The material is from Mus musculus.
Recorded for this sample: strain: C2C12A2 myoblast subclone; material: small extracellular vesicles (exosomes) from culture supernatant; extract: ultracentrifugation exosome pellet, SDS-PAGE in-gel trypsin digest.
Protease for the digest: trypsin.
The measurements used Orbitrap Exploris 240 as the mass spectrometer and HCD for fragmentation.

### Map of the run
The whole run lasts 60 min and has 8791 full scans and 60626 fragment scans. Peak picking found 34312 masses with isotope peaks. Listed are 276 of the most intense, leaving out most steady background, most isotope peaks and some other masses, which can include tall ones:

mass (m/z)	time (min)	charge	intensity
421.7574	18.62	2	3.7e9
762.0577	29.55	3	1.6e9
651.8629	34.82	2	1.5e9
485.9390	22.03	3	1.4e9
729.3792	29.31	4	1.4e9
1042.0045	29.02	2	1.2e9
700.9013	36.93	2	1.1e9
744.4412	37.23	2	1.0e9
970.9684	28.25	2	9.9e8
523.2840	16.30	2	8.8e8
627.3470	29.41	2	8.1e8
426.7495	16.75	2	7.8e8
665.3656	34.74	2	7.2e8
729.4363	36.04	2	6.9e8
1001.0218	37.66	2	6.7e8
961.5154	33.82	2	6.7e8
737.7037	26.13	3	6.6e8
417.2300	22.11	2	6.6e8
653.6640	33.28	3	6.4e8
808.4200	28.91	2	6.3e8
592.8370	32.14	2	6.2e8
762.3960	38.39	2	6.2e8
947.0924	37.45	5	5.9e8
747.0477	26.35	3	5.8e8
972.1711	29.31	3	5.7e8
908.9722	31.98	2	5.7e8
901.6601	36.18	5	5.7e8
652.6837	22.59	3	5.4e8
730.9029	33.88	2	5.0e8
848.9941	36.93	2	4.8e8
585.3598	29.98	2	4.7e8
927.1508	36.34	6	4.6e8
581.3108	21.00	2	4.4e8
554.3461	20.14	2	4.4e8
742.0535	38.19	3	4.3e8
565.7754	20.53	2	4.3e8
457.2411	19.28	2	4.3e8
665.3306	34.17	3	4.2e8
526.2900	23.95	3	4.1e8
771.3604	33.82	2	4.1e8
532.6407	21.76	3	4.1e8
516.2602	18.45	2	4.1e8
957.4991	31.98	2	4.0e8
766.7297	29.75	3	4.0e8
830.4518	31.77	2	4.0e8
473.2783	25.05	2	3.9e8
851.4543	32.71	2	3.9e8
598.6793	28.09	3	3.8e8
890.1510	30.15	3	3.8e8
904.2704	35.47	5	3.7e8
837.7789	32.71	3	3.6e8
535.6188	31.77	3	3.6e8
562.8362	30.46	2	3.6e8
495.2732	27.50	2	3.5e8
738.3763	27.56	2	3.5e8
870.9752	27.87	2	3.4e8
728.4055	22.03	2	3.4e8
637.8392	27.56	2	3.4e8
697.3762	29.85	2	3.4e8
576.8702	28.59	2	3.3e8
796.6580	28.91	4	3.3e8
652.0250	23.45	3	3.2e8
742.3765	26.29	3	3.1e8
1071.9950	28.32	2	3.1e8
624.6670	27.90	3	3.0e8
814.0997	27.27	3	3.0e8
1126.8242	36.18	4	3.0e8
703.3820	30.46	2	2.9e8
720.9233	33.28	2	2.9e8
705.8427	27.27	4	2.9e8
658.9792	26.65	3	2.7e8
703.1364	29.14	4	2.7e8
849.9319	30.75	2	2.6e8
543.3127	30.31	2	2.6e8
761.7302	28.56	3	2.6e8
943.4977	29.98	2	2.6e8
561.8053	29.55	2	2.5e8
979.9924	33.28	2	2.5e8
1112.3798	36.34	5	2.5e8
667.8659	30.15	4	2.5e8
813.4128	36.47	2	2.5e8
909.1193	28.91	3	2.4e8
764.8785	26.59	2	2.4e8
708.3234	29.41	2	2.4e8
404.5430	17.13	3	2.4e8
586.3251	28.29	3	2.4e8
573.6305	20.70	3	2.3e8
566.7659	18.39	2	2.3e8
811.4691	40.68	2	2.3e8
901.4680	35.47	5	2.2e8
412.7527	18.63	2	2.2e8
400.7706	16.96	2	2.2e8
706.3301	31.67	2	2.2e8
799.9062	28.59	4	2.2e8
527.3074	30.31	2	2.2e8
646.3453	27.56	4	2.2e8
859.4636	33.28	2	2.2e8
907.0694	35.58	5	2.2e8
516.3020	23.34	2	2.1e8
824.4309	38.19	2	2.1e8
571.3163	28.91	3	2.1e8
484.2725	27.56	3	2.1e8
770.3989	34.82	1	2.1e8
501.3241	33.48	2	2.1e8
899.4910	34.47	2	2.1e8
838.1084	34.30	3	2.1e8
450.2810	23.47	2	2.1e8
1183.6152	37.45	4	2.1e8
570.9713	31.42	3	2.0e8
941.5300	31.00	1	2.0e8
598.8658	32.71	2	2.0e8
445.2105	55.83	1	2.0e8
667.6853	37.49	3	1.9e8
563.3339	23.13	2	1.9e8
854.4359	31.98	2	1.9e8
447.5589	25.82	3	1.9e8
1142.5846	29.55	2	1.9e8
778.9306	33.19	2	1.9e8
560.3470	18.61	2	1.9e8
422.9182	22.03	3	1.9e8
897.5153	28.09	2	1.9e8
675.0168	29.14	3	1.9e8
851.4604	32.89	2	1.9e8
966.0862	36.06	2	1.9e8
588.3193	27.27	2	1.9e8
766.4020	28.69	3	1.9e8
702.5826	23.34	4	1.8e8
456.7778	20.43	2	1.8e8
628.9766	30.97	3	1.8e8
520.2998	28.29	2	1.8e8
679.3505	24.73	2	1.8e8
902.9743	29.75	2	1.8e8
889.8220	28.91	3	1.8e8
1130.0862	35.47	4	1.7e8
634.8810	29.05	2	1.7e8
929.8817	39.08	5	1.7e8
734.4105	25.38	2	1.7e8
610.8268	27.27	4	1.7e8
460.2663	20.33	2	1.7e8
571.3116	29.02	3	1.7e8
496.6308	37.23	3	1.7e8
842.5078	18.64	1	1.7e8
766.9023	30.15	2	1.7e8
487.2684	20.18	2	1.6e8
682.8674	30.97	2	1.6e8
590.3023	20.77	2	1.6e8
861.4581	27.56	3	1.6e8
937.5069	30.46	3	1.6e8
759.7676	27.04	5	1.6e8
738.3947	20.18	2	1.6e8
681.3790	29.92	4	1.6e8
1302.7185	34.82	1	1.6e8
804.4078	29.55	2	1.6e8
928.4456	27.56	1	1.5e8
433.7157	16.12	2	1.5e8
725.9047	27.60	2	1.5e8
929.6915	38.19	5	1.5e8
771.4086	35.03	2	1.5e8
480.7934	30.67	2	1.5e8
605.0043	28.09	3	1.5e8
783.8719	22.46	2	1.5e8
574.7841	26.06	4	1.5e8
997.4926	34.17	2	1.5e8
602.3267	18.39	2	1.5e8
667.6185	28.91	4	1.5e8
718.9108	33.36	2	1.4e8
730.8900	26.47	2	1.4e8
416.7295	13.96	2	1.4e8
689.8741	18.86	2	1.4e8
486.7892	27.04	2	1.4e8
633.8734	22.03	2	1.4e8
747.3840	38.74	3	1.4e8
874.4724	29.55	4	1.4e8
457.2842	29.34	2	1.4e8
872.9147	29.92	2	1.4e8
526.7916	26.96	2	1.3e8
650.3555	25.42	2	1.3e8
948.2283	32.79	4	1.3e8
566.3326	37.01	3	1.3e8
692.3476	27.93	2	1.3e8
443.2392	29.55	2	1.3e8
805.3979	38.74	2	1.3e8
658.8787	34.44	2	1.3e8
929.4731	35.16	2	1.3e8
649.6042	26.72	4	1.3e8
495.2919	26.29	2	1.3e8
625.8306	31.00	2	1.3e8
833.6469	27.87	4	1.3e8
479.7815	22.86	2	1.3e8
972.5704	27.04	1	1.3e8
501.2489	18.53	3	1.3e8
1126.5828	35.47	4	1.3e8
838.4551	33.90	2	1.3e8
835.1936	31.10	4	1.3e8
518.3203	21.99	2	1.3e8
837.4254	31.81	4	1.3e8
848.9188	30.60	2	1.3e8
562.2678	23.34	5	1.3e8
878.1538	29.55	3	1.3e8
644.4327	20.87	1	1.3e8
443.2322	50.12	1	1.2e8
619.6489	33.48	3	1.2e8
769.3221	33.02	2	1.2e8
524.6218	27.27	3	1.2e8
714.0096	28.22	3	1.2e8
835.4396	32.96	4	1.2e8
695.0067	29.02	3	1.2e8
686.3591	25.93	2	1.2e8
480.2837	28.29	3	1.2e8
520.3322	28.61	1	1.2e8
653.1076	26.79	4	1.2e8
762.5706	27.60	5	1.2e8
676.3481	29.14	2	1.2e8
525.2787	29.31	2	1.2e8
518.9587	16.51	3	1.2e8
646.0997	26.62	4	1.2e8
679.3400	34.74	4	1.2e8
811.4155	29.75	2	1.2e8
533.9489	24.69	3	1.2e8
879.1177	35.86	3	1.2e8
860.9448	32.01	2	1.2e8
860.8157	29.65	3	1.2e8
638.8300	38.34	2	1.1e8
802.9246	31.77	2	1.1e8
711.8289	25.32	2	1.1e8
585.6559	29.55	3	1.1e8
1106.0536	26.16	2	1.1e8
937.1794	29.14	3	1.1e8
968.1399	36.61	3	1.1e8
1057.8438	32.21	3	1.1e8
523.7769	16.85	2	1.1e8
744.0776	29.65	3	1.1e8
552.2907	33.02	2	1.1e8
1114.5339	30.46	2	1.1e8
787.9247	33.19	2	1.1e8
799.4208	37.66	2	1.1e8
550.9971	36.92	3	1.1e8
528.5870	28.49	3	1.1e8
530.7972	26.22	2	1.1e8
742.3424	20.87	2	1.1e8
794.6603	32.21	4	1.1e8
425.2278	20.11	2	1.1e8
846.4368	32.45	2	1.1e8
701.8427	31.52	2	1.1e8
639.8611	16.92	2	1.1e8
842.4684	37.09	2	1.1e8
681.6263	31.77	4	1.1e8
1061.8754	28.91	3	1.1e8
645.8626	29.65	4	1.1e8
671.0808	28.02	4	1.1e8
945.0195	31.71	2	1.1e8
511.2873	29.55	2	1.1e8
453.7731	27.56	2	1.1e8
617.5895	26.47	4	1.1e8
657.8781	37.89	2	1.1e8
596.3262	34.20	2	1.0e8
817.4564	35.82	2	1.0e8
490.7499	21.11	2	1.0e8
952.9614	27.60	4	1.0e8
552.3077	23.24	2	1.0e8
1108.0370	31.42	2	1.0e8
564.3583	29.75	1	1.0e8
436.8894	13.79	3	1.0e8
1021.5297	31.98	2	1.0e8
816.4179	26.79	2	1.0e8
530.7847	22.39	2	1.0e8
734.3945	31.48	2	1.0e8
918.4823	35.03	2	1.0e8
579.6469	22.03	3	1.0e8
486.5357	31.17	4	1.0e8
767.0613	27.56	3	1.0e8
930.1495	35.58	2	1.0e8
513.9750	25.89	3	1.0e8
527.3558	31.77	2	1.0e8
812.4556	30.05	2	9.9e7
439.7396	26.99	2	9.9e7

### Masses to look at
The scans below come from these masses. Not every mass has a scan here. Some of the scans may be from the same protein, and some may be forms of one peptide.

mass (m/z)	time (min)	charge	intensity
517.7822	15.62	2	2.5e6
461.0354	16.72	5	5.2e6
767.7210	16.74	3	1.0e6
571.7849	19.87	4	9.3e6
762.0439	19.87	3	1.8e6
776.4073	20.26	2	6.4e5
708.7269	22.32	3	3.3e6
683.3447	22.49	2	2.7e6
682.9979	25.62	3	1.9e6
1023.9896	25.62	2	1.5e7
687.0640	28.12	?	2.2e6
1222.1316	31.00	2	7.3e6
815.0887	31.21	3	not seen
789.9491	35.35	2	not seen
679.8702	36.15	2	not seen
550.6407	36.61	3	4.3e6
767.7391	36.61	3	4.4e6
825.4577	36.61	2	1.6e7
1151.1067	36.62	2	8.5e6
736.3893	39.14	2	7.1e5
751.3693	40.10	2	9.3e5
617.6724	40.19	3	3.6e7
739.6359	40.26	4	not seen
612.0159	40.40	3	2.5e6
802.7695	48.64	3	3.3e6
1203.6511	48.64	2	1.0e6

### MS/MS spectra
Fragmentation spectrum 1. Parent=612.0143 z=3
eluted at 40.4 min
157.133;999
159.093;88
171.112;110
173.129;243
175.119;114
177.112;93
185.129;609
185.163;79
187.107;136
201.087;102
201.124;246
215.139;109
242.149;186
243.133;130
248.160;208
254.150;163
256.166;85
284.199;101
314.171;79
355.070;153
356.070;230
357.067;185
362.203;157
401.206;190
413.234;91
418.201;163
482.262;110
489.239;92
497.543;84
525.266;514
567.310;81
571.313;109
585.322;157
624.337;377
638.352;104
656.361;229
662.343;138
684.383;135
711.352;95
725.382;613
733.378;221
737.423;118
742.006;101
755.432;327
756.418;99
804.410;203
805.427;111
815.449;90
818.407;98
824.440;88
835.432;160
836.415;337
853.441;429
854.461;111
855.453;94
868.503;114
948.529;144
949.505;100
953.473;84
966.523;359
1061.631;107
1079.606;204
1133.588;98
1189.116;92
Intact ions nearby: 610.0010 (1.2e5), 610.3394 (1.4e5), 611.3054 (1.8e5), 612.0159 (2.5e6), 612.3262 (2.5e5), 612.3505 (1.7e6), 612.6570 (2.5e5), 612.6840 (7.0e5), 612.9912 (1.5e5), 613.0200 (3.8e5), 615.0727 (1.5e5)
Candidates: {"ALASLEAVLLQTVYNTK": "99%"}
From: Basement membrane-specific heparan sulfate proteoglycan core protein (Hspg2, Q05793)
Ions assigned:
248.160 → y_2 +TK
362.203 → y_3 +N
525.266 → y_4 +Y
624.337 → y_5 +V
725.382 → y_6 +T
853.441 → y_7 +Q
966.523 → y_8 +L
1079.606 → y_9 +L
185.129 → b_2 +AL
256.166 → b_3 +A
585.322 → b_6 +SLE
656.361 → b_7 +A
755.432 → b_8 +V
868.503 → b_9 +L
835.432 → y_7-H2O
836.415 → y_7-NH3
949.505 → y_8-NH3
567.310 → b_6-H2O
638.352 → b_7-H2O
737.423 → b_8-H2O
157.133 → a_2
171.112 → int(AV)
173.129 → int(SL-CO)
201.087 → int(EA)
201.124 → int(SL)
215.139 → int(LE-CO)
242.149 → int(LQ)
243.133 → int(LE)
284.199 → int(AVL)
314.171 → int(LEA)
401.206 → int(ASLE)

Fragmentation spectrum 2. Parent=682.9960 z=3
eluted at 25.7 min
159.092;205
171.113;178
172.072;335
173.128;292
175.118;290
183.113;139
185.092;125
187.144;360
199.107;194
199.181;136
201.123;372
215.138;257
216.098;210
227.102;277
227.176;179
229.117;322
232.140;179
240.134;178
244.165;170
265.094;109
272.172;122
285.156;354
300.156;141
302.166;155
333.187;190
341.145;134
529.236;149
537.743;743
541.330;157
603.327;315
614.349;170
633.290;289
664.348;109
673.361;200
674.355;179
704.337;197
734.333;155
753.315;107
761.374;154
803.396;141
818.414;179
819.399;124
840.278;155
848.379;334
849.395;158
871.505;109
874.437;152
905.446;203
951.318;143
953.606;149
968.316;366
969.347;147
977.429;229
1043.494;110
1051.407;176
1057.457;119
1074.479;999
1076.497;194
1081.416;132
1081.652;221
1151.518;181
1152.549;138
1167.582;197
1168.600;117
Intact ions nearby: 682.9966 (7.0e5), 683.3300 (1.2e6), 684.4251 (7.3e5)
Candidates: {"LSGISMDVAVPENTGQDSAR": "99%"}
From: Basement membrane-specific heparan sulfate proteoglycan core protein (Hspg2, Q05793)
Ions assigned:
175.118 → y_1 +R
333.187 → y_3 +SA
633.290 → y_6 +GQD
734.333 → y_7 +T
848.379 → y_8 +N
977.429 → y_9 +E
1074.479 → y_10 +P
537.743 → y_10^2+
201.123 → b_2 +LS
704.337 → b_7
803.396 → b_8 +V
874.437 → b_9 +A
216.098 → y_4-NH3^2+
1057.457 → y_10-NH3
529.236 → y_10-NH3^2+
183.113 → b_2-H2O
240.134 → b_3-H2O
173.128 → a_2
341.145 → int(PEN)

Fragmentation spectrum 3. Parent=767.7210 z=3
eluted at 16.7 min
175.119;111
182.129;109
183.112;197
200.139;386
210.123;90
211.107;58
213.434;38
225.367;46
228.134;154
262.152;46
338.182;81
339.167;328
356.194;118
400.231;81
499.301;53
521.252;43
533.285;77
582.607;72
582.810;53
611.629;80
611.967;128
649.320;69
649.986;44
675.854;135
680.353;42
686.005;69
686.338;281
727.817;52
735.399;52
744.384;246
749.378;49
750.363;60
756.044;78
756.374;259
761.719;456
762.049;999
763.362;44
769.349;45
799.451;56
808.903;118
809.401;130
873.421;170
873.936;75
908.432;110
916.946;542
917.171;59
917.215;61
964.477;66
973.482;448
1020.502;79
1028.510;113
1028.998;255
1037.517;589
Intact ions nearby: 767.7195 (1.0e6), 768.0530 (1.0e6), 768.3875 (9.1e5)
Candidates: {"QVQLSEEHWVHESGRPVQR": "99%"}
From: Basement membrane-specific heparan sulfate proteoglycan core protein (Hspg2, Q05793)
Ions assigned:
175.119 → y_1 +R
499.301 → y_4 +PVQ
799.451 → y_7 +SGR
400.231 → y_7^2+
533.285 → y_9^2+ +HE
582.810 → y_10^2+ +V
675.854 → y_11^2+ +W
744.384 → y_12^2+ +H
808.903 → y_13^2+ +E
873.421 → y_14^2+ +E
916.946 → y_15^2+ +S
973.482 → y_16^2+ +L
1037.517 → y_17^2+ +Q
228.134 → b_2 +QV
356.194 → b_3 +Q
908.432 → y_15-NH3^2+
964.477 → y_16-H2O^2+
1028.510 → y_17-H2O^2+
1028.998 → y_17-NH3^2+
210.123 → b_2-H2O
211.107 → b_2-NH3
338.182 → b_3-H2O
339.167 → b_3-NH3
200.139 → a_2
761.719 → parent-H2O^3+
762.049 → parent-NH3^3+
809.401 → y_13^2+ M+1

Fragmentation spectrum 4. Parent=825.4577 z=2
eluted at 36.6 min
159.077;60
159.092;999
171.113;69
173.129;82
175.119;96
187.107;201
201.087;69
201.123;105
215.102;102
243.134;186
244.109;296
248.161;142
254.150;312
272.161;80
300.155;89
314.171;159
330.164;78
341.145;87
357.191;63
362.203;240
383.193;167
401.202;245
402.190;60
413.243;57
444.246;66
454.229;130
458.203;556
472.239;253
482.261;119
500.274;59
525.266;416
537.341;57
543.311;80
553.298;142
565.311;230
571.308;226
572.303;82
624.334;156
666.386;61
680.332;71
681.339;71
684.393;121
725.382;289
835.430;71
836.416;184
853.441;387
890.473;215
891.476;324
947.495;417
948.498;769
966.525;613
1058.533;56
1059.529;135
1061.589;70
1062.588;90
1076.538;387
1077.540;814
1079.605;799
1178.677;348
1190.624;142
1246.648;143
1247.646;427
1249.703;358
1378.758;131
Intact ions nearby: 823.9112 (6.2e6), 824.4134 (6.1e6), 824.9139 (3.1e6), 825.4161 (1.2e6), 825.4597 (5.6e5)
Relative to scan 1, the neutral mass is about 184.12 Da lighter. Shared peaks include scan 1's y_2, y_3, y_4, y_5, y_6, y_7, y_8 and y_9. Moved by the same mass: scan 1's b_6 to 401.202 (b_4 here), b_7 to 472.239 (b_5 here), b_8 to 571.308 (b_6 here), b_9 to 684.393 (b_7 here).
Candidates: {"ASLEAVLLQTVYNTK": "99%"}
From: Basement membrane-specific heparan sulfate proteoglycan core protein (Hspg2, Q05793)
Ions assigned:
248.161 → y_2 +TK
362.203 → y_3 +N
525.266 → y_4 +Y
624.334 → y_5 +V
725.382 → y_6 +T
853.441 → y_7 +Q
966.525 → y_8 +L
1079.605 → y_9 +L
1178.677 → y_10 +V
1249.703 → y_11 +A
1378.758 → y_12 +E
159.077 → b_2 +AS
272.161 → b_3 +L
401.202 → b_4 +E
472.239 → b_5 +A
571.308 → b_6 +V
684.393 → b_7 +L
835.430 → y_7-H2O
836.416 → y_7-NH3
1061.589 → y_9-H2O
1062.588 → y_9-NH3
254.150 → b_3-H2O
383.193 → b_4-H2O
454.229 → b_5-H2O
553.298 → b_6-H2O
666.386 → b_7-H2O
444.246 → a_5
543.311 → a_6
171.113 → int(AV)
173.129 → int(SL-CO)
201.087 → int(EA)
201.123 → int(SL)
243.134 → int(LE)
300.155 → int(EAV)
314.171 → int(LEA)
330.164 → int(SLE)
413.243 → int(LEAV)

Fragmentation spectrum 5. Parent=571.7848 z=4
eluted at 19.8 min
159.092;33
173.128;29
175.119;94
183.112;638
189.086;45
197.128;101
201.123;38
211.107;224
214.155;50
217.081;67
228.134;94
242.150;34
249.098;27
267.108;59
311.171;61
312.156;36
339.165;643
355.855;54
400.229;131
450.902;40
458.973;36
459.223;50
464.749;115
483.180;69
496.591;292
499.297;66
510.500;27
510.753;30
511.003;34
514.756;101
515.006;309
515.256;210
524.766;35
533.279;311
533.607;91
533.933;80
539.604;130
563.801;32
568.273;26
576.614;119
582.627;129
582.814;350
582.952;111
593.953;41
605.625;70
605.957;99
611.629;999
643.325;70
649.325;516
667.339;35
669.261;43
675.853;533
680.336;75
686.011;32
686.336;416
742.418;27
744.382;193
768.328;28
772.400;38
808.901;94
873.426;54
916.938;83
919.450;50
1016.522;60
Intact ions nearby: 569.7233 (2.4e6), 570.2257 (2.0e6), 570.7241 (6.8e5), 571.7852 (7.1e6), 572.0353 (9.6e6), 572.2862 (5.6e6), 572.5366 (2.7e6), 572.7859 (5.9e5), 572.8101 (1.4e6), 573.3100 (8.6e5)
Against scan 3, this peptide measures about 17.03 Da lighter. The peaks in common include that scan's y_7^2+, y_9^2+, y_10^2+, y_11^2+, y_12^2+, y_13^2+, y_14^2+ and y_15^2+. Shifted by that mass: scan 3's b_2 to 211.107, b_3 to 339.165.
Candidates: {"[Gln->pyro-Glu]-QVQLSEEHWVHESGRPVQR": "99%"}
From: Basement membrane-specific heparan sulfate proteoglycan core protein (Hspg2, Q05793)
Ions assigned:
175.119 → y_1 +R
499.297 → y_4 +PVQ
400.229 → y_7^2+ +SGR
464.749 → y_8^2+ +E
533.279 → y_9^2+ +H
355.855 → y_9^3+
582.814 → y_10^2+ +V
675.853 → y_11^2+ +W
450.902 → y_11^3+
744.382 → y_12^2+ +H
496.591 → y_12^3+
808.901 → y_13^2+ +E
539.604 → y_13^3+
873.426 → y_14^2+ +E
916.938 → y_15^2+ +S
611.629 → y_15^3+
649.325 → y_16^3+ +L
211.107 → b_2 +[Gln->pyro-Glu]-QV
339.165 → b_3 +Q
524.766 → y_9-NH3^2+
667.339 → y_11-NH3^2+
183.112 → a_2
311.171 → a_3
173.128 → int(LS-CO)
189.086 → int(SE-CO)
197.128 → int(PV)
201.123 → int(LS)
214.155 → int(QL-CO)
217.081 → int(SE)
228.134 → int(VQ)
242.150 → int(QL)
249.098 → int(EH-H2O)
267.108 → int(EH)
483.180 → int(SEEH)
159.092 → imm(W)

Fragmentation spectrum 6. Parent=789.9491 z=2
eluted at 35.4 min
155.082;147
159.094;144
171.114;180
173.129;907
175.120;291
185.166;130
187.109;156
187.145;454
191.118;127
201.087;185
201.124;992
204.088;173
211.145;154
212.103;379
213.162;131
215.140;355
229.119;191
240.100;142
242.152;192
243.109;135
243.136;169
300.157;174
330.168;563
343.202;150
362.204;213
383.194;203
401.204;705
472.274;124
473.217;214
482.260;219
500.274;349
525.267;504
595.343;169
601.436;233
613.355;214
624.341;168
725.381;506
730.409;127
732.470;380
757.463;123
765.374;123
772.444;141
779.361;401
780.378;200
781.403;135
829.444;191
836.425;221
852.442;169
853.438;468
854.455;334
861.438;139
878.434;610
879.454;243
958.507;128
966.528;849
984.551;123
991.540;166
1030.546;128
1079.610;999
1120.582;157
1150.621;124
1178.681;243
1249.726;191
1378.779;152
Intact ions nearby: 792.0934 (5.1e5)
Candidates: {"SLEAVLLQTVYNTK": "45%", "SLEAVLIQTVYNTK": "45%"}
The I/L forms fit the peaks equally well.
From: Basement membrane-specific heparan sulfate proteoglycan core protein (Hspg2, Q05793)
Ions assigned for the first candidate:
362.204 → y_3 +NTK
525.267 → y_4 +Y
624.341 → y_5 +V
725.381 → y_6 +T
853.438 → y_7 +Q
966.528 → y_8 +L
1079.610 → y_9 +L
1178.681 → y_10 +V
1249.726 → y_11 +A
1378.779 → y_12 +E
201.124 → b_2 +SL
330.168 → b_3 +E
401.204 → b_4 +A
500.274 → b_5 +V
613.355 → b_6 +L
836.425 → y_7-NH3
383.194 → b_4-H2O
482.260 → b_5-H2O
595.343 → b_6-H2O
173.129 → a_2
472.274 → a_5
171.114 → int(AV)
185.166 → int(VL-CO)
201.087 → int(EA)
213.162 → int(VL)
215.140 → int(LE-CO)
242.152 → int(LQ)
243.136 → int(LE)
300.157 → int(EAV)

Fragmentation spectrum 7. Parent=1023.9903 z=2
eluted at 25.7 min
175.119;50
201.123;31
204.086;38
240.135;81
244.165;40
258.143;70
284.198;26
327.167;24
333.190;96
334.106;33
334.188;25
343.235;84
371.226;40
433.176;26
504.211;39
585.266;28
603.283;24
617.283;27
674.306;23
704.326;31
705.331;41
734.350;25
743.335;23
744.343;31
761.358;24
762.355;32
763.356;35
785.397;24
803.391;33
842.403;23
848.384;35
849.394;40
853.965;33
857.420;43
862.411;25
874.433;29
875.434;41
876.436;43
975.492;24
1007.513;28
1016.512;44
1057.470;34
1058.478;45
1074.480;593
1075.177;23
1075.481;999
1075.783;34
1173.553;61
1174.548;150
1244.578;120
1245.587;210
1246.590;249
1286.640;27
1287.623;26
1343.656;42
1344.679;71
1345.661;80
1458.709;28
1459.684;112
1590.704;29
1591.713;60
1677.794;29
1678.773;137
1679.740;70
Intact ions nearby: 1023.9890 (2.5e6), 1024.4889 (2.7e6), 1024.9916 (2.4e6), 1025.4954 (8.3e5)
Same neutral mass as scan 2, at another charge and at about the same time. Recurring here: that scan's b_7, b_8, b_9, y_1, y_3, y_7, y_8 and y_10.
Candidates: {"LSGISMDVAVPENTGQDSAR": "99%"}
From: Basement membrane-specific heparan sulfate proteoglycan core protein (Hspg2, Q05793)
Ions assigned:
175.119 → y_1 +R
333.190 → y_3 +SA
734.350 → y_7
848.384 → y_8 +N
1074.480 → y_10 +PE
1173.553 → y_11 +V
1244.578 → y_12 +A
1343.656 → y_13 +V
1458.709 → y_14 +D
201.123 → b_2 +LS
258.143 → b_3 +G
371.226 → b_4 +I
704.326 → b_7 +SMD
803.391 → b_8 +V
874.433 → b_9 +A
1057.470 → y_10-NH3
240.135 → b_3-H2O
785.397 → b_8-H2O
343.235 → a_4
334.106 → int(SMD)
433.176 → int(SMDV)
1058.478 → y_10-NH3 M+1

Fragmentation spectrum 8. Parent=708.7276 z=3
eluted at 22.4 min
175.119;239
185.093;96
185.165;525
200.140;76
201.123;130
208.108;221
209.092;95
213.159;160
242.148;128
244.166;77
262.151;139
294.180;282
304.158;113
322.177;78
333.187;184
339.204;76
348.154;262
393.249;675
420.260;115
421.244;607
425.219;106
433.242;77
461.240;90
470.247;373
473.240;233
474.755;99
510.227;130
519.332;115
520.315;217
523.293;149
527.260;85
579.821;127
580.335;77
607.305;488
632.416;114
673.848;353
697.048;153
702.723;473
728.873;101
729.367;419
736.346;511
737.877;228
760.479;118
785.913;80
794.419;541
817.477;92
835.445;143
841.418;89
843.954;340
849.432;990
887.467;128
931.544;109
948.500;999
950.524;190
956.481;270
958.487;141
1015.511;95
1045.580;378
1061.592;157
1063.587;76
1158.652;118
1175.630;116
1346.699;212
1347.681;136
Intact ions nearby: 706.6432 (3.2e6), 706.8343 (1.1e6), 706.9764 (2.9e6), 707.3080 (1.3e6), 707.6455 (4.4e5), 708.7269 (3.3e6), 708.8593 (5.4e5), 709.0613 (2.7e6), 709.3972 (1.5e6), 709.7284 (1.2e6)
Candidates: {"QPLVVLQGNNIVLEHHASR": "99%"}
From: Basement membrane-specific heparan sulfate proteoglycan core protein (Hspg2, Q05793)
Ions assigned:
175.119 → y_1 +R
262.151 → y_2 +S
333.187 → y_3 +A
470.247 → y_4 +H
607.305 → y_5 +H
304.158 → y_5^2+
736.346 → y_6 +E
849.432 → y_7 +L
425.219 → y_7^2+
948.500 → y_8 +V
474.755 → y_8^2+
1061.592 → y_9 +I
1175.630 → y_10 +N
1346.699 → y_12 +GN
673.848 → y_12^2+
737.877 → y_13^2+ +Q
794.419 → y_14^2+ +L
843.954 → y_15^2+ +V
339.204 → b_3 +QPL
1063.587 → b_10
728.873 → y_13-H2O^2+
729.367 → y_13-NH3^2+
785.913 → y_14-NH3^2+
835.445 → y_15-NH3^2+
208.108 → b_2-H2O
209.092 → b_2-NH3
322.177 → b_3-NH3
420.260 → b_4-H2O
421.244 → b_4-NH3
519.332 → b_5-H2O
520.315 → b_5-NH3
632.416 → b_6-H2O
760.479 → b_7-H2O
931.544 → b_9-H2O
1045.580 → b_10-H2O
1158.652 → b_11-H2O
702.723 → parent-H2O^3+
185.165 → int(LV-CO)
213.159 → int(LV)
242.148 → int(LQ)

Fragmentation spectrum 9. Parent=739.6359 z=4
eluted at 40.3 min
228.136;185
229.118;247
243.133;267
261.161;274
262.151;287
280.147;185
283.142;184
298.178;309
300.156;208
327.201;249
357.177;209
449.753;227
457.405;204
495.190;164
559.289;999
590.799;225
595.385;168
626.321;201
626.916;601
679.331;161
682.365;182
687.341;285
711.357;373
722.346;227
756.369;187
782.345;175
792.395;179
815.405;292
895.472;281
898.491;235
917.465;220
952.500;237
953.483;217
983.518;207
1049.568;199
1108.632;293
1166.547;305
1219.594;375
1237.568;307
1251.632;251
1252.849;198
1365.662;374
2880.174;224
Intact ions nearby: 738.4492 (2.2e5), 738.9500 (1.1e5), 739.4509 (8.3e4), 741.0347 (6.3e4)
Candidates: {"EHLLM[Oxidation]ALAGIDALLIQASYTQQPAESR": "90%"}
From: Basement membrane-specific heparan sulfate proteoglycan core protein (Hspg2, Q05793)
Ions assigned:
262.151 → y_2 +SR
559.289 → y_5 +PAE
280.147 → y_5^2+
687.341 → y_6 +Q
815.405 → y_7 +Q
1166.547 → y_10 +SYT
1237.568 → y_11 +A
1365.662 → y_12 +Q
711.357 → b_6
895.472 → b_8 +LA
952.500 → b_9 +G
590.799 → b_11^2+ +ID
1251.632 → b_12 +A
626.321 → b_12^2+
1219.594 → y_11-H2O
229.118 → int(ID)
300.156 → int(IDA)
357.177 → int(AGID)

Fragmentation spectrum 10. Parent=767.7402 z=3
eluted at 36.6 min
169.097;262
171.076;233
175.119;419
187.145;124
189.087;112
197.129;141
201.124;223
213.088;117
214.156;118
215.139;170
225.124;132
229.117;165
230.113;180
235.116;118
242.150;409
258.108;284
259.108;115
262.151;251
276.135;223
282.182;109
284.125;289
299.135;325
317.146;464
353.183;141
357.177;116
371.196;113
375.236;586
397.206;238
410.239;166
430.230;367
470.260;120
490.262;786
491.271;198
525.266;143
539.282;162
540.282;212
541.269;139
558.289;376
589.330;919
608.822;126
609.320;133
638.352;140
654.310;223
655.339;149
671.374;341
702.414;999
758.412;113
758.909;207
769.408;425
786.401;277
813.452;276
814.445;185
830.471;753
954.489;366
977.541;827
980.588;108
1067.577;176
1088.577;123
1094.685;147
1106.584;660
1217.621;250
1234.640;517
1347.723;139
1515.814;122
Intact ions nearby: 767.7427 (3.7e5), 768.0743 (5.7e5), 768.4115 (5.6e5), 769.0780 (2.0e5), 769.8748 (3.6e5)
Candidates: {"STQLQIDPALQEFQLVDLSR": "99%"}
From: Basement membrane-specific heparan sulfate proteoglycan core protein (Hspg2, Q05793)
Ions assigned:
175.119 → y_1 +R
262.151 → y_2 +S
375.236 → y_3 +L
490.262 → y_4 +D
589.330 → y_5 +V
702.414 → y_6 +L
830.471 → y_7 +Q
977.541 → y_8 +F
1106.584 → y_9 +E
1234.640 → y_10 +Q
1347.723 → y_11 +L
1515.814 → y_13 +PA
758.412 → y_13^2+
189.087 → b_2 +ST
317.146 → b_3 +Q
430.230 → b_4 +L
558.289 → b_5 +Q
671.374 → b_6 +I
786.401 → b_7 +D
954.489 → b_9 +PA
1067.577 → b_10 +L
813.452 → y_7-NH3
1088.577 → y_9-H2O
1217.621 → y_10-NH3
608.822 → y_10-H2O^2+
171.076 → b_2-H2O
299.135 → b_3-H2O
540.282 → b_5-H2O
169.097 → int(PA)
201.124 → int(LS)
213.088 → int(DP)
214.156 → int(QL-CO)
229.117 → int(ID)
230.113 → int(TQ)
242.150 → int(QL)
258.108 → int(QE)
276.135 → int(FQ)
282.182 → int(PAL)
284.125 → int(DPA)
357.177 → int(QID)
397.206 → int(IDPA)
410.239 → int(PALQ)
470.260 → int(LQID)
539.282 → int(PALQE)
609.320 → y_10-H2O^2+ M+1
758.909 → y_13^2+ M+1

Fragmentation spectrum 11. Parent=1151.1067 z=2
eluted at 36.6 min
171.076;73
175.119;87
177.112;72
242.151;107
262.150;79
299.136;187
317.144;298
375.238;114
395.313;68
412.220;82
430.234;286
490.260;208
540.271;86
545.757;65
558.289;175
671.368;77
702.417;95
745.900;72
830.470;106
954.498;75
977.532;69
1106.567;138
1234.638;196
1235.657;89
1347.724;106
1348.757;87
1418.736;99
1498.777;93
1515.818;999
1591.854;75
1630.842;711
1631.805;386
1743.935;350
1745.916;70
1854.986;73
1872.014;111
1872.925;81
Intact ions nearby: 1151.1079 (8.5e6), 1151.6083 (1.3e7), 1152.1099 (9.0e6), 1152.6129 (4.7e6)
The same neutral mass as scan 10, at another charge and at about the same time. The peaks in common include scan 10's y_4, y_6, y_7, y_8, y_9, y_10, y_11 and y_13.
Candidates: {"STQLQIDPALQEFQLVDLSR": "99%"}
From: Basement membrane-specific heparan sulfate proteoglycan core protein (Hspg2, Q05793)
Ions assigned:
175.119 → y_1 +R
262.150 → y_2 +S
375.238 → y_3 +L
490.260 → y_4 +D
702.417 → y_6 +LV
830.470 → y_7 +Q
977.532 → y_8 +F
1106.567 → y_9 +E
1234.638 → y_10 +Q
1347.724 → y_11 +L
1418.736 → y_12 +A
1515.818 → y_13 +P
1630.842 → y_14 +D
1743.935 → y_15 +I
1872.014 → y_16 +Q
317.144 → b_3 +STQ
430.234 → b_4 +L
558.289 → b_5 +Q
671.368 → b_6 +I
954.498 → b_9 +DPA
1498.777 → y_13-NH3
1854.986 → y_16-NH3
171.076 → b_2-H2O
299.136 → b_3-H2O
412.220 → b_4-H2O
540.271 → b_5-H2O
242.151 → int(QL)

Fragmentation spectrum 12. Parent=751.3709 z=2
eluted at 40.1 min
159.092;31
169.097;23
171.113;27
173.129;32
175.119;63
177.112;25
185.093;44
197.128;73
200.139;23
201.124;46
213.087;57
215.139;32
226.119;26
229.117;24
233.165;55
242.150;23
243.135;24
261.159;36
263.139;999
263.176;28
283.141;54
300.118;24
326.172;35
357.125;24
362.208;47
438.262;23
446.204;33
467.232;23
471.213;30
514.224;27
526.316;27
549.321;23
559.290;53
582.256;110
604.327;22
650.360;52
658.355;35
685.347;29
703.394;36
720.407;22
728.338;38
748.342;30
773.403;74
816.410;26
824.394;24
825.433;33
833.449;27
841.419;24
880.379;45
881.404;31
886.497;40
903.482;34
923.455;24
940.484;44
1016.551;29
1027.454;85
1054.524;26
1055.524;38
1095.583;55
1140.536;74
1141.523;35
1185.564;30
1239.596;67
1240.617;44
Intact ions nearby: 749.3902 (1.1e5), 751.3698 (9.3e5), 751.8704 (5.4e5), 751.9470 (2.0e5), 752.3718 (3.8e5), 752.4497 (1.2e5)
Candidates: {"DPSPGQPSNFIVPF": "99%"}
From: Basement membrane-specific heparan sulfate proteoglycan core protein (Hspg2, Q05793)
Ions assigned:
263.139 → y_2 +PF
362.208 → y_3 +V
213.087 → b_2 +DP
300.118 → b_3 +S
582.256 → b_6 +PGQ
880.379 → b_9 +PSN
1027.454 → b_10 +F
1140.536 → b_11 +I
1239.596 → b_12 +V
185.093 → a_2
197.128 → int(VP)
226.119 → int(QP)
233.165 → int(FI-CO)
261.159 → int(FI)
283.141 → int(PGQ)
446.204 → int(PSNF)
559.290 → int(PSNFI)
658.355 → int(PSNFIV)

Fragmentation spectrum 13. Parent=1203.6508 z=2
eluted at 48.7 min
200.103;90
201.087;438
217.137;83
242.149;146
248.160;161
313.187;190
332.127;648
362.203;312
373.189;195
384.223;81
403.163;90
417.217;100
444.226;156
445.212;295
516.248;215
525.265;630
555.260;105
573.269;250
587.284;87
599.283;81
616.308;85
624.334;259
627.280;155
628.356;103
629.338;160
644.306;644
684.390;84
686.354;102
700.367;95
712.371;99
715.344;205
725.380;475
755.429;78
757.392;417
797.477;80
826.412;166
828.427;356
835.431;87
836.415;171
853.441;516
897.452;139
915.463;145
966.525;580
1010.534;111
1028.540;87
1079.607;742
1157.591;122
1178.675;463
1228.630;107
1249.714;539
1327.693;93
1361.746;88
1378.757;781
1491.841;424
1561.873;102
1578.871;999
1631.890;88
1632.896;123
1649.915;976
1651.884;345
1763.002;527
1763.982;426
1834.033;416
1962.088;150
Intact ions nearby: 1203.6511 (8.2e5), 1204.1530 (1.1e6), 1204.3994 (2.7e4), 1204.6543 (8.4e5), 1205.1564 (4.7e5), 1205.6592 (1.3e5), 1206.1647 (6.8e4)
Compared with scan 1, the neutral mass is about 572.27 Da heavier. Recurring here: scan 1's y_2, y_3, y_4, y_5, y_6, y_7, y_8 and y_9. Shifted by that mass: that scan's b_2 to 757.392 (b_7 here), b_3 to 828.427 (b_8 here), b_6 to 1157.591 (b_11 here), b_7 to 1228.630 (b_12 here), b_8 to 1327.693 (b_13 here).
Candidates: {"AEMLQALASLEAVLLQTVYNTK": "99%"}
From: Basement membrane-specific heparan sulfate proteoglycan core protein (Hspg2, Q05793)
Ions assigned:
248.160 → y_2 +TK
362.203 → y_3 +N
525.265 → y_4 +Y
624.334 → y_5 +V
725.380 → y_6 +T
853.441 → y_7 +Q
966.525 → y_8 +L
1079.607 → y_9 +L
1178.675 → y_10 +V
1249.714 → y_11 +A
1378.757 → y_12 +E
1491.841 → y_13 +L
1578.871 → y_14 +S
1649.915 → y_15 +A
1763.002 → y_16 +L
1834.033 → y_17 +A
1962.088 → y_18 +Q
201.087 → b_2 +AE
332.127 → b_3 +M
445.212 → b_4 +L
573.269 → b_5 +Q
644.306 → b_6 +A
757.392 → b_7 +L
828.427 → b_8 +A
915.463 → b_9 +S
1028.540 → b_10 +L
1157.591 → b_11 +E
1228.630 → b_12 +A
1327.693 → b_13 +V
835.431 → y_7-H2O
836.415 → y_7-NH3
1631.890 → y_15-H2O
1632.896 → y_15-NH3
555.260 → b_5-H2O
627.280 → b_6-NH3
897.452 → b_9-H2O
1010.534 → b_10-H2O
417.217 → a_4
616.308 → a_6
200.103 → int(QA)
242.149 → int(LQ)
313.187 → int(LQA)
373.189 → int(MLQ)
384.223 → int(QALA)
444.226 → int(MLQA)

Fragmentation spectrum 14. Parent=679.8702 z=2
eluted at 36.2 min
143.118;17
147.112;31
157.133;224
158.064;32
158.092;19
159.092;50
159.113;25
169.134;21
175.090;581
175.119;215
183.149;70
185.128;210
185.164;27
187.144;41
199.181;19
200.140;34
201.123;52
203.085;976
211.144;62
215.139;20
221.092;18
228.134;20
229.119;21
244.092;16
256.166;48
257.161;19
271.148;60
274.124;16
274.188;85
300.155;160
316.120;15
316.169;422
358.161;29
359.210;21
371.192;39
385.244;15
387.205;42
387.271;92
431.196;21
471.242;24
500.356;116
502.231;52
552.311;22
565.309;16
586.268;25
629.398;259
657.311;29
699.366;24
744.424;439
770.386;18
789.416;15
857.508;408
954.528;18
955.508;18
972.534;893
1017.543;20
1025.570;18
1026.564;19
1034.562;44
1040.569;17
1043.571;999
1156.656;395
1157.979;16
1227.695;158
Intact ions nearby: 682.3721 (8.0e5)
Candidates: {"MALADLDELLVR": "99%"}
From: Basement membrane-specific heparan sulfate proteoglycan core protein (Hspg2, Q05793)
Ions assigned:
175.119 → y_1 +R
274.188 → y_2 +V
387.271 → y_3 +L
500.356 → y_4 +L
629.398 → y_5 +E
744.424 → y_6 +D
857.508 → y_7 +L
972.534 → y_8 +D
1043.571 → y_9 +A
1156.656 → y_10 +L
1227.695 → y_11 +A
203.085 → b_2 +MA
316.169 → b_3 +L
387.205 → b_4 +A
502.231 → b_5 +D
158.092 → y_1-NH3
257.161 → y_2-NH3
954.528 → y_8-H2O
955.508 → y_8-NH3
1025.570 → y_9-H2O
175.090 → a_2
359.210 → a_4
157.133 → int(AL-CO)
185.128 → int(AL)
201.123 → int(DL-CO)
229.119 → int(DL)
256.166 → int(ALA)
300.155 → int(LAD)
358.161 → int(LDE)
371.192 → int(ALAD)
471.242 → int(LDEL)

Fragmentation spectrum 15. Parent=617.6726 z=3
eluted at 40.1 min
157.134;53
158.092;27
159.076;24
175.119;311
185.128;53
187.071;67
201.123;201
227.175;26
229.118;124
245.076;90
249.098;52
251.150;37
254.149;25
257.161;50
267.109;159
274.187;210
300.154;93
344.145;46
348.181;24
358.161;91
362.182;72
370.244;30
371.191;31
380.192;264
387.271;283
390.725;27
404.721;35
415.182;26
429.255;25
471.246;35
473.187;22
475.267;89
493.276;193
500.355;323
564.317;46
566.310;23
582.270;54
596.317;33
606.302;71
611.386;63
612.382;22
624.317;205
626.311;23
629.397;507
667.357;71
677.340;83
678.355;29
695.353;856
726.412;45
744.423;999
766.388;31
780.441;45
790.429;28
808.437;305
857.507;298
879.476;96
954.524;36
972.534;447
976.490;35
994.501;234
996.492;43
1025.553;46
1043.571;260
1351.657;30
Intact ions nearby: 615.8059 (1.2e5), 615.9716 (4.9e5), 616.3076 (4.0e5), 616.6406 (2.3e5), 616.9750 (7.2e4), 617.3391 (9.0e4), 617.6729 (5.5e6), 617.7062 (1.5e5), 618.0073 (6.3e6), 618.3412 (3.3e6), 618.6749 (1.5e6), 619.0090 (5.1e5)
Against scan 14, the neutral mass is about 492.27 Da heavier. The peaks in common include scan 14's y_2, y_3, y_4, y_5, y_6, y_7, y_8 and y_9. Shifted by that mass: that scan's b_2 to 695.353 (b_6 here), b_3 to 808.437 (b_7 here), b_4 to 879.476 (b_8 here), b_5 to 994.501 (b_9 here).
Candidates: {"EHLLMALADLDELLVR": "99%"}
From: Basement membrane-specific heparan sulfate proteoglycan core protein (Hspg2, Q05793)
Ions assigned:
175.119 → y_1 +R
274.187 → y_2 +V
387.271 → y_3 +L
500.355 → y_4 +L
629.397 → y_5 +E
744.423 → y_6 +D
857.507 → y_7 +L
429.255 → y_7^2+
972.534 → y_8 +D
1043.571 → y_9 +A
267.109 → b_2 +EH
380.192 → b_3 +L
493.276 → b_4 +L
624.317 → b_5 +M
695.353 → b_6 +A
348.181 → b_6^2+
808.437 → b_7 +L
404.721 → b_7^2+
879.476 → b_8 +A
994.501 → b_9 +D
1351.657 → b_12 +LDE
158.092 → y_1-NH3
257.161 → y_2-NH3
370.244 → y_3-NH3
611.386 → y_5-H2O
726.412 → y_6-H2O
954.524 → y_8-H2O
1025.553 → y_9-H2O
249.098 → b_2-H2O
362.182 → b_3-H2O
475.267 → b_4-H2O
606.302 → b_5-H2O
677.340 → b_6-H2O
790.429 → b_7-H2O
976.490 → b_9-H2O
596.317 → a_5
667.357 → a_6
780.441 → a_7
157.134 → int(AL-CO)
159.076 → int(AD-CO)
185.128 → int(AL)
187.071 → int(AD)
201.123 → int(DL-CO)
227.175 → int(LL)
229.118 → int(DL)
245.076 → int(DE)
251.150 → int(HL)
300.154 → int(LAD)
344.145 → int(DLD)
358.161 → int(LDE)
371.191 → int(ALAD)
415.182 → int(ADLD)
471.246 → int(LDEL)
473.187 → int(DLDE)

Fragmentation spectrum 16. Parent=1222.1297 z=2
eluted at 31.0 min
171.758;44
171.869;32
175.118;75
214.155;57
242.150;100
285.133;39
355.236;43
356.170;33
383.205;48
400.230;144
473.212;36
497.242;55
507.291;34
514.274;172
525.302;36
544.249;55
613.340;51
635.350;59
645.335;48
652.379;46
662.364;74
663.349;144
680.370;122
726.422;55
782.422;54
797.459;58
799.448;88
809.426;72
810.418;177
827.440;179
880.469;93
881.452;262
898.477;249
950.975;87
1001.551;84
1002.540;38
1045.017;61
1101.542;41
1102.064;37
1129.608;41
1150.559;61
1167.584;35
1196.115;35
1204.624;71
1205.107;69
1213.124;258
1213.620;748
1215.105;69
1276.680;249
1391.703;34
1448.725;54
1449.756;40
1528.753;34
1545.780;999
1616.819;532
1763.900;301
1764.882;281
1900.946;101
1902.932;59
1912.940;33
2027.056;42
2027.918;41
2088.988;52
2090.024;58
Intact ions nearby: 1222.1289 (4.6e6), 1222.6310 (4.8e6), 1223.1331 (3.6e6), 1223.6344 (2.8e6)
Candidates: {"QLISTHFAPGDFQGFALVNPQR": "99%"}
From: Basement membrane-specific heparan sulfate proteoglycan core protein (Hspg2, Q05793)
Ions assigned:
175.118 → y_1 +R
400.230 → y_3 +PQ
514.274 → y_4 +N
613.340 → y_5 +V
726.422 → y_6 +L
797.459 → y_7 +A
1001.551 → y_9 +GF
1129.608 → y_10 +Q
1276.680 → y_11 +F
1391.703 → y_12 +D
1448.725 → y_13 +G
1545.780 → y_14 +P
1616.819 → y_15 +A
1763.900 → y_16 +F
1900.946 → y_17 +H
950.975 → y_17^2+
1045.017 → y_19^2+ +ST
242.150 → b_2 +QL
355.236 → b_3 +I
680.370 → b_6 +STH
827.440 → b_7 +F
898.477 → b_8 +A
1167.584 → b_11 +PGD
383.205 → y_3-NH3
497.242 → y_4-NH3
1528.753 → y_14-NH3
525.302 → b_5-H2O
662.364 → b_6-H2O
663.349 → b_6-NH3
809.426 → b_7-H2O
810.418 → b_7-NH3
880.469 → b_8-H2O
881.452 → b_8-NH3
1150.559 → b_11-NH3
1912.940 → b_18-NH3
214.155 → a_2
652.379 → a_6
799.448 → a_7
1213.124 → parent-H2O^2+
1213.620 → parent-NH3^2+
285.133 → int(HF)
356.170 → int(HFA)
473.212 → int(STHF)

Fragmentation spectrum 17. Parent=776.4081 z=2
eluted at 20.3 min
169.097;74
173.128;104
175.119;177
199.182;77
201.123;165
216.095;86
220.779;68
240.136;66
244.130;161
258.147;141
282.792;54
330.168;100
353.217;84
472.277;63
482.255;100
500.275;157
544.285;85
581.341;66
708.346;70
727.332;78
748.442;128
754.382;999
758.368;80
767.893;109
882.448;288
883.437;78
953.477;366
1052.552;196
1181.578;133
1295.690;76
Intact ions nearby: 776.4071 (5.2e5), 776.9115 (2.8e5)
Candidates: {"AVSLEVAQPGPSSGPR": "90%"}
From: a variant or close relative of Basement membrane-specific heparan sulfate proteoglycan core protein (Hspg2, Q05793)
Ions assigned:
175.119 → y_1 +R
754.382 → y_8
882.448 → y_9 +Q
953.477 → y_10 +A
1052.552 → y_11 +V
1181.578 → y_12 +E
258.147 → b_3 +AVS
500.275 → b_5 +LE
240.136 → b_3-H2O
353.217 → b_4-H2O
482.255 → b_5-H2O
581.341 → b_6-H2O
472.277 → a_5
767.893 → parent-NH3^2+
173.128 → int(SL-CO)
201.123 → int(SL)
330.168 → int(SLE)

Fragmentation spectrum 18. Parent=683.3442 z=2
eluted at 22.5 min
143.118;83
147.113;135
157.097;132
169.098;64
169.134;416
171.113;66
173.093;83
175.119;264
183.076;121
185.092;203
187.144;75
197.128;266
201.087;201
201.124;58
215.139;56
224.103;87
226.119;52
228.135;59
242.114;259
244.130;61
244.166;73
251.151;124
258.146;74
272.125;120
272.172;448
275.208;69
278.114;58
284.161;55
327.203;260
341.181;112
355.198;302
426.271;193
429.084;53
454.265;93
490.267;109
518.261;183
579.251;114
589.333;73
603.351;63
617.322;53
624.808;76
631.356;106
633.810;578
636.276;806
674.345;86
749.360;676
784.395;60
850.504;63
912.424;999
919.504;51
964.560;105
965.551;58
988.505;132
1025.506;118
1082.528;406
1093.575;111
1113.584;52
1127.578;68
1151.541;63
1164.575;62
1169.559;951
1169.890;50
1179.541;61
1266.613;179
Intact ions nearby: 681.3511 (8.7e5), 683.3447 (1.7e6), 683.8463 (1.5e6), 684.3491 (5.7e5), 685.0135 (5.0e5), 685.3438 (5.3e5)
Candidates: {"VPSGLYLGTC[Propionamide]ER": "99%"}
From: Basement membrane-specific heparan sulfate proteoglycan core protein (Hspg2, Q05793)
Ions assigned:
175.119 → y_1 +R
579.251 → y_4 +TC[Propionamide]E
636.276 → y_5 +G
749.360 → y_6 +L
912.424 → y_7 +Y
1025.506 → y_8 +L
1082.528 → y_9 +G
1169.559 → y_10 +S
1266.613 → y_11 +P
633.810 → y_11^2+
197.128 → b_2 +VP
284.161 → b_3 +S
341.181 → b_4 +G
454.265 → b_5 +L
1151.541 → y_10-H2O
624.808 → y_11-H2O^2+
169.134 → a_2
426.271 → a_5
674.345 → parent-H2O^2+
143.118 → int(GL-CO)
157.097 → int(PS-CO)
171.113 → int(GL)
185.092 → int(PS)
224.103 → int(PSG-H2O)
242.114 → int(PSG)
258.146 → int(SGL)
355.198 → int(PSGL)
518.261 → int(PSGLY)

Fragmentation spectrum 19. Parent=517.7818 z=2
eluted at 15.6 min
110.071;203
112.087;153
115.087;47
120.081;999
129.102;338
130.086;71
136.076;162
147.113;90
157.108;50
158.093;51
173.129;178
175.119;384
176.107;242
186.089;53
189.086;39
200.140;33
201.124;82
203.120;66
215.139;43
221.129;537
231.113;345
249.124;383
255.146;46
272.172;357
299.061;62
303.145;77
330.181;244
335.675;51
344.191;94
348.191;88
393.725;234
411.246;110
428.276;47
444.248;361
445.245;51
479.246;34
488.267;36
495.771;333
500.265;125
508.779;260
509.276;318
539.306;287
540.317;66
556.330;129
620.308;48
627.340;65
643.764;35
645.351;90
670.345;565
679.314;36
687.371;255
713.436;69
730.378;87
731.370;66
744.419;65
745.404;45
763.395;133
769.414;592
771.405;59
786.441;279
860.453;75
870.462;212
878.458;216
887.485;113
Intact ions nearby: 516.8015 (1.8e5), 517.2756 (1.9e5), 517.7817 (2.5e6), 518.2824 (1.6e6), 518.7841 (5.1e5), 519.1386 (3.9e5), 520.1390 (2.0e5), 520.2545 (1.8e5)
Candidates: {"FTVMQRPR": "99%"}
From: Basement membrane-specific heparan sulfate proteoglycan core protein (Hspg2, Q05793)
Ions assigned:
175.119 → y_1 +R
272.172 → y_2 +P
428.276 → y_3 +R
556.330 → y_4 +Q
687.371 → y_5 +M
344.191 → y_5^2+
786.441 → y_6 +V
393.725 → y_6^2+
887.485 → y_7 +T
444.248 → y_7^2+
249.124 → b_2 +FT
348.191 → b_3 +V
763.395 → b_6 +MQR
860.453 → b_7 +P
157.108 → y_1-H2O
158.093 → y_1-NH3
255.146 → y_2-NH3
411.246 → y_3-NH3
539.306 → y_4-NH3
670.345 → y_5-NH3
335.675 → y_5-NH3^2+
769.414 → y_6-NH3
870.462 → y_7-NH3
231.113 → b_2-H2O
330.181 → b_3-H2O
221.129 → a_2
508.779 → parent-H2O^2+
509.276 → parent-NH3^2+
173.129 → int(TV-CO)
201.124 → int(TV)
112.087 → imm(R-NH3)
120.081 → imm(F)

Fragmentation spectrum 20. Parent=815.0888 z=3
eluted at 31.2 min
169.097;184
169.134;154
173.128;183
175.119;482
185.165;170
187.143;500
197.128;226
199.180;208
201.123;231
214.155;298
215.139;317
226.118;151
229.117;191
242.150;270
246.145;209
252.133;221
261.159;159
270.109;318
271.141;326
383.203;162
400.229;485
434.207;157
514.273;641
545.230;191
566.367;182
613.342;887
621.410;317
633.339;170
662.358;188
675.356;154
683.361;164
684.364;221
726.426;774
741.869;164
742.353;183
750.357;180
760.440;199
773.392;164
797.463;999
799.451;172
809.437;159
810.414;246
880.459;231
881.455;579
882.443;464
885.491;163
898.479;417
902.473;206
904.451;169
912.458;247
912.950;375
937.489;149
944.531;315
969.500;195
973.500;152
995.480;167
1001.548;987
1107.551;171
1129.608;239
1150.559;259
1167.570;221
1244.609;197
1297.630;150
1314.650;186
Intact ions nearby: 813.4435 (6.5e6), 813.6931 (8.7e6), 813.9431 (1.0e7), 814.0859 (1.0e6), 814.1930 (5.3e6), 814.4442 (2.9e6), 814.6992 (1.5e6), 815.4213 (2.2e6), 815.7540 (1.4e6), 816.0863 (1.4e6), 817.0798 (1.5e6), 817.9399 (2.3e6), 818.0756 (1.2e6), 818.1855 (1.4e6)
The same neutral mass as scan 16, at another charge and at about the same time. Shared peaks include scan 16's y_1, y_3, y_4, y_5, y_6, y_7, y_9 and y_10.
Candidates: {"QLISTHFAPGDFQGFALVNPQR": "99%"}
From: Basement membrane-specific heparan sulfate proteoglycan core protein (Hspg2, Q05793)
Ions assigned:
175.119 → y_1 +R
400.229 → y_3 +PQ
514.273 → y_4 +N
613.342 → y_5 +V
726.426 → y_6 +L
797.463 → y_7 +A
944.531 → y_8 +F
1001.548 → y_9 +G
1129.608 → y_10 +Q
773.392 → y_14^2+
882.443 → y_16^2+ +FA
242.150 → b_2 +QL
898.479 → b_8
1167.570 → b_11 +PGD
1314.650 → b_12 +F
383.203 → y_3-NH3
662.358 → b_6-H2O
809.437 → b_7-H2O
810.414 → b_7-NH3
880.459 → b_8-H2O
881.455 → b_8-NH3
1150.559 → b_11-NH3
1297.630 → b_12-NH3
214.155 → a_2
169.097 → int(AP)
173.128 → int(IS-CO)
201.123 → int(IS)
226.118 → int(PQ)
270.109 → int(PGD)

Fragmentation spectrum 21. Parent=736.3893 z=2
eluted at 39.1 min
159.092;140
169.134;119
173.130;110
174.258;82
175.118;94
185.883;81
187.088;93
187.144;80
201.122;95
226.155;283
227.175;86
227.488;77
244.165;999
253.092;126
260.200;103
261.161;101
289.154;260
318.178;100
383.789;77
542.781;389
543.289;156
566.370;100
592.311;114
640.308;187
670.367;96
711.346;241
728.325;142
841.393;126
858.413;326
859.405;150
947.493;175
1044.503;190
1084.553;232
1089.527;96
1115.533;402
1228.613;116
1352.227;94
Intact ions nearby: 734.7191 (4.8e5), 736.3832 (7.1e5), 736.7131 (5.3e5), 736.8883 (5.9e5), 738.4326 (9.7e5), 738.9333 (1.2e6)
Candidates: {"[Formyl]-FLVHDAFWALPK": "65%"}
From: Basement membrane-specific heparan sulfate proteoglycan core protein (Hspg2, Q05793), if the peptide is right
Ions assigned:
244.165 → y_2 +PK
947.493 → y_8
1084.553 → y_9 +H
542.781 → y_9^2+
592.311 → y_10^2+ +V
289.154 → b_2 +[Formyl]-FL
640.308 → b_5 +VHD
711.346 → b_6 +A
858.413 → b_7 +F
1044.503 → b_8 +W
1115.533 → b_9 +A
1228.613 → b_10 +L
226.155 → y_2-H2O
261.161 → a_2
253.092 → int(HD)
159.092 → imm(W)

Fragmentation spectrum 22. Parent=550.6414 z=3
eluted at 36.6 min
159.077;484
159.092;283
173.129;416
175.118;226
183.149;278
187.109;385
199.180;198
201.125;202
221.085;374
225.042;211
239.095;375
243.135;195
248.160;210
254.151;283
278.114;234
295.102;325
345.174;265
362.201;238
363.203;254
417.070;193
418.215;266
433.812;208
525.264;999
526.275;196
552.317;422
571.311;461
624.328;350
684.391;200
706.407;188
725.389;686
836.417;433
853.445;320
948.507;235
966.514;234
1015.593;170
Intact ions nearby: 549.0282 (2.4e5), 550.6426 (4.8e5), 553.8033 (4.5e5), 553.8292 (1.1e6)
Same neutral mass as scan 4, at another charge and at about the same time. Recurring here: that scan's b_7, y_2, y_3, y_4, y_5, y_6, y_7 and y_8.
Candidates: {"ASLEAVLLQTVYNTK": "99%"}
From: Basement membrane-specific heparan sulfate proteoglycan core protein (Hspg2, Q05793)
Ions assigned:
248.160 → y_2 +TK
362.201 → y_3 +N
525.264 → y_4 +Y
624.328 → y_5 +V
725.389 → y_6 +T
853.445 → y_7 +Q
966.514 → y_8 +L
159.077 → b_2 +AS
571.311 → b_6
684.391 → b_7 +L
345.174 → y_3-NH3
836.417 → y_7-NH3
418.215 → y_7-H2O^2+
948.507 → y_8-H2O
254.151 → b_3-H2O
243.135 → int(LE)
278.114 → int(YN)

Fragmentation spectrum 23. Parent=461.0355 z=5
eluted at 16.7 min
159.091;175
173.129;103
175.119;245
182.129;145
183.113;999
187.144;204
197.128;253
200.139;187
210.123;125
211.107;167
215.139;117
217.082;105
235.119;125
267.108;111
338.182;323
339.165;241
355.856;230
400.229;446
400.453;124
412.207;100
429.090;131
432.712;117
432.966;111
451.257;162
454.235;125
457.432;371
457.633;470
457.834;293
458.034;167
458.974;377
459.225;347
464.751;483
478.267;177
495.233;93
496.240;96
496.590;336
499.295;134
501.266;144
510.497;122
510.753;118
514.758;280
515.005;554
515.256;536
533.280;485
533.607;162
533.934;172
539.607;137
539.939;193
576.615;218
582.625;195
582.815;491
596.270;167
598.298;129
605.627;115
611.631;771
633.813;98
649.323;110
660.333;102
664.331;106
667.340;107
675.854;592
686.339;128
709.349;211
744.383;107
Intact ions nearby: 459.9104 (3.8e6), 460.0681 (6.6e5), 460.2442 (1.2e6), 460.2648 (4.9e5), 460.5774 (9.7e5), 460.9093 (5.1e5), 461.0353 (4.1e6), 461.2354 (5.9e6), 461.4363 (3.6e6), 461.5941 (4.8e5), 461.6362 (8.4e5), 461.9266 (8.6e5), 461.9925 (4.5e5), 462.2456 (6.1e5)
Same neutral mass as scan 3, in a different charge state and at about the same time. Shared peaks include that scan's y_1, y_4, y_7^2+, y_9^2+, y_10^2+, y_11^2+ and y_12^2+.
Candidates: {"QVQLSEEHWVHESGRPVQR": "99%"}
From: Basement membrane-specific heparan sulfate proteoglycan core protein (Hspg2, Q05793)
Ions assigned:
175.119 → y_1 +R
499.295 → y_4 +PVQ
400.229 → y_7^2+ +SGR
464.751 → y_8^2+ +E
533.280 → y_9^2+ +H
355.856 → y_9^3+
582.815 → y_10^2+ +V
675.854 → y_11^2+ +W
744.383 → y_12^2+ +H
496.590 → y_12^3+
539.607 → y_13^3+ +E
582.625 → y_14^3+ +E
611.631 → y_15^3+ +S
649.323 → y_16^3+ +L
210.123 → b_2-H2O
211.107 → b_2-NH3
338.182 → b_3-H2O
339.165 → b_3-NH3
667.340 → b_6-H2O
200.139 → a_2
457.432 → parent-H2O^5+
457.633 → parent-NH3^5+
197.128 → int(PV)
217.082 → int(SE)
267.108 → int(EH)
159.091 → imm(W)
457.834 → parent-NH3^5+ M+1
458.034 → parent-NH3^5+ M+2
539.939 → y_13^3+ M+1

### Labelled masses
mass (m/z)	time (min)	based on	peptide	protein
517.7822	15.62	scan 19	FTVMQRPR	Hspg2
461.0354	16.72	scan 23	QVQLSEEHWVHESGRPVQR	Hspg2
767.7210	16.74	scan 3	QVQLSEEHWVHESGRPVQR	Hspg2
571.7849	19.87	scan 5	[Gln->pyro-Glu]-QVQLSEEHWVHESGRPVQR	Hspg2
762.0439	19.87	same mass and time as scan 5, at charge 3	[Gln->pyro-Glu]-QVQLSEEHWVHESGRPVQR	Hspg2
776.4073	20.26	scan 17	AVSLEVAQPGPSSGPR	a variant or close relative of Hspg2
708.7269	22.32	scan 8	QPLVVLQGNNIVLEHHASR	Hspg2
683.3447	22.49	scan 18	VPSGLYLGTC[Propionamide]ER	Hspg2
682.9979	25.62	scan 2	LSGISMDVAVPENTGQDSAR	Hspg2
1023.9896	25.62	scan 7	LSGISMDVAVPENTGQDSAR	Hspg2
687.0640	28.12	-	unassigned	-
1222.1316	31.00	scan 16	QLISTHFAPGDFQGFALVNPQR	Hspg2
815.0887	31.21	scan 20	QLISTHFAPGDFQGFALVNPQR	Hspg2
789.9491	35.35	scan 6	SLEAVLLQTVYNTK (I or L uncertain)	Hspg2
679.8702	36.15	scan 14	MALADLDELLVR	Hspg2
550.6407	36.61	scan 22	ASLEAVLLQTVYNTK	Hspg2
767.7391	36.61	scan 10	STQLQIDPALQEFQLVDLSR	Hspg2
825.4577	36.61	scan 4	ASLEAVLLQTVYNTK	Hspg2
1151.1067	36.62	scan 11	STQLQIDPALQEFQLVDLSR	Hspg2
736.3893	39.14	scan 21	[Formyl]-FLVHDAFWALPK (uncertain)	Hspg2, if the peptide is right
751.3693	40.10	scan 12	DPSPGQPSNFIVPF	Hspg2
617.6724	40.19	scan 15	EHLLMALADLDELLVR	Hspg2
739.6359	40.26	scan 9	EHLLM[Oxidation]ALAGIDALLIQASYTQQPAESR	Hspg2
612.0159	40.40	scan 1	ALASLEAVLLQTVYNTK	Hspg2
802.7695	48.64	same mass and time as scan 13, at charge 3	AEMLQALASLEAVLLQTVYNTK	Hspg2
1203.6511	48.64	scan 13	AEMLQALASLEAVLLQTVYNTK	Hspg2

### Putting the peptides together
- Scans 1, 2, 3, 4, 5, 6, 7, 8, 9, 10, 11, 12, 13, 14, 15, 16, 17, 18, 19, 20, 22 and 23: 16 peptides of Basement membrane-specific heparan sulfate proteoglycan core protein (Hspg2, Q05793) or of its close relatives. Scan 21 may belong here too.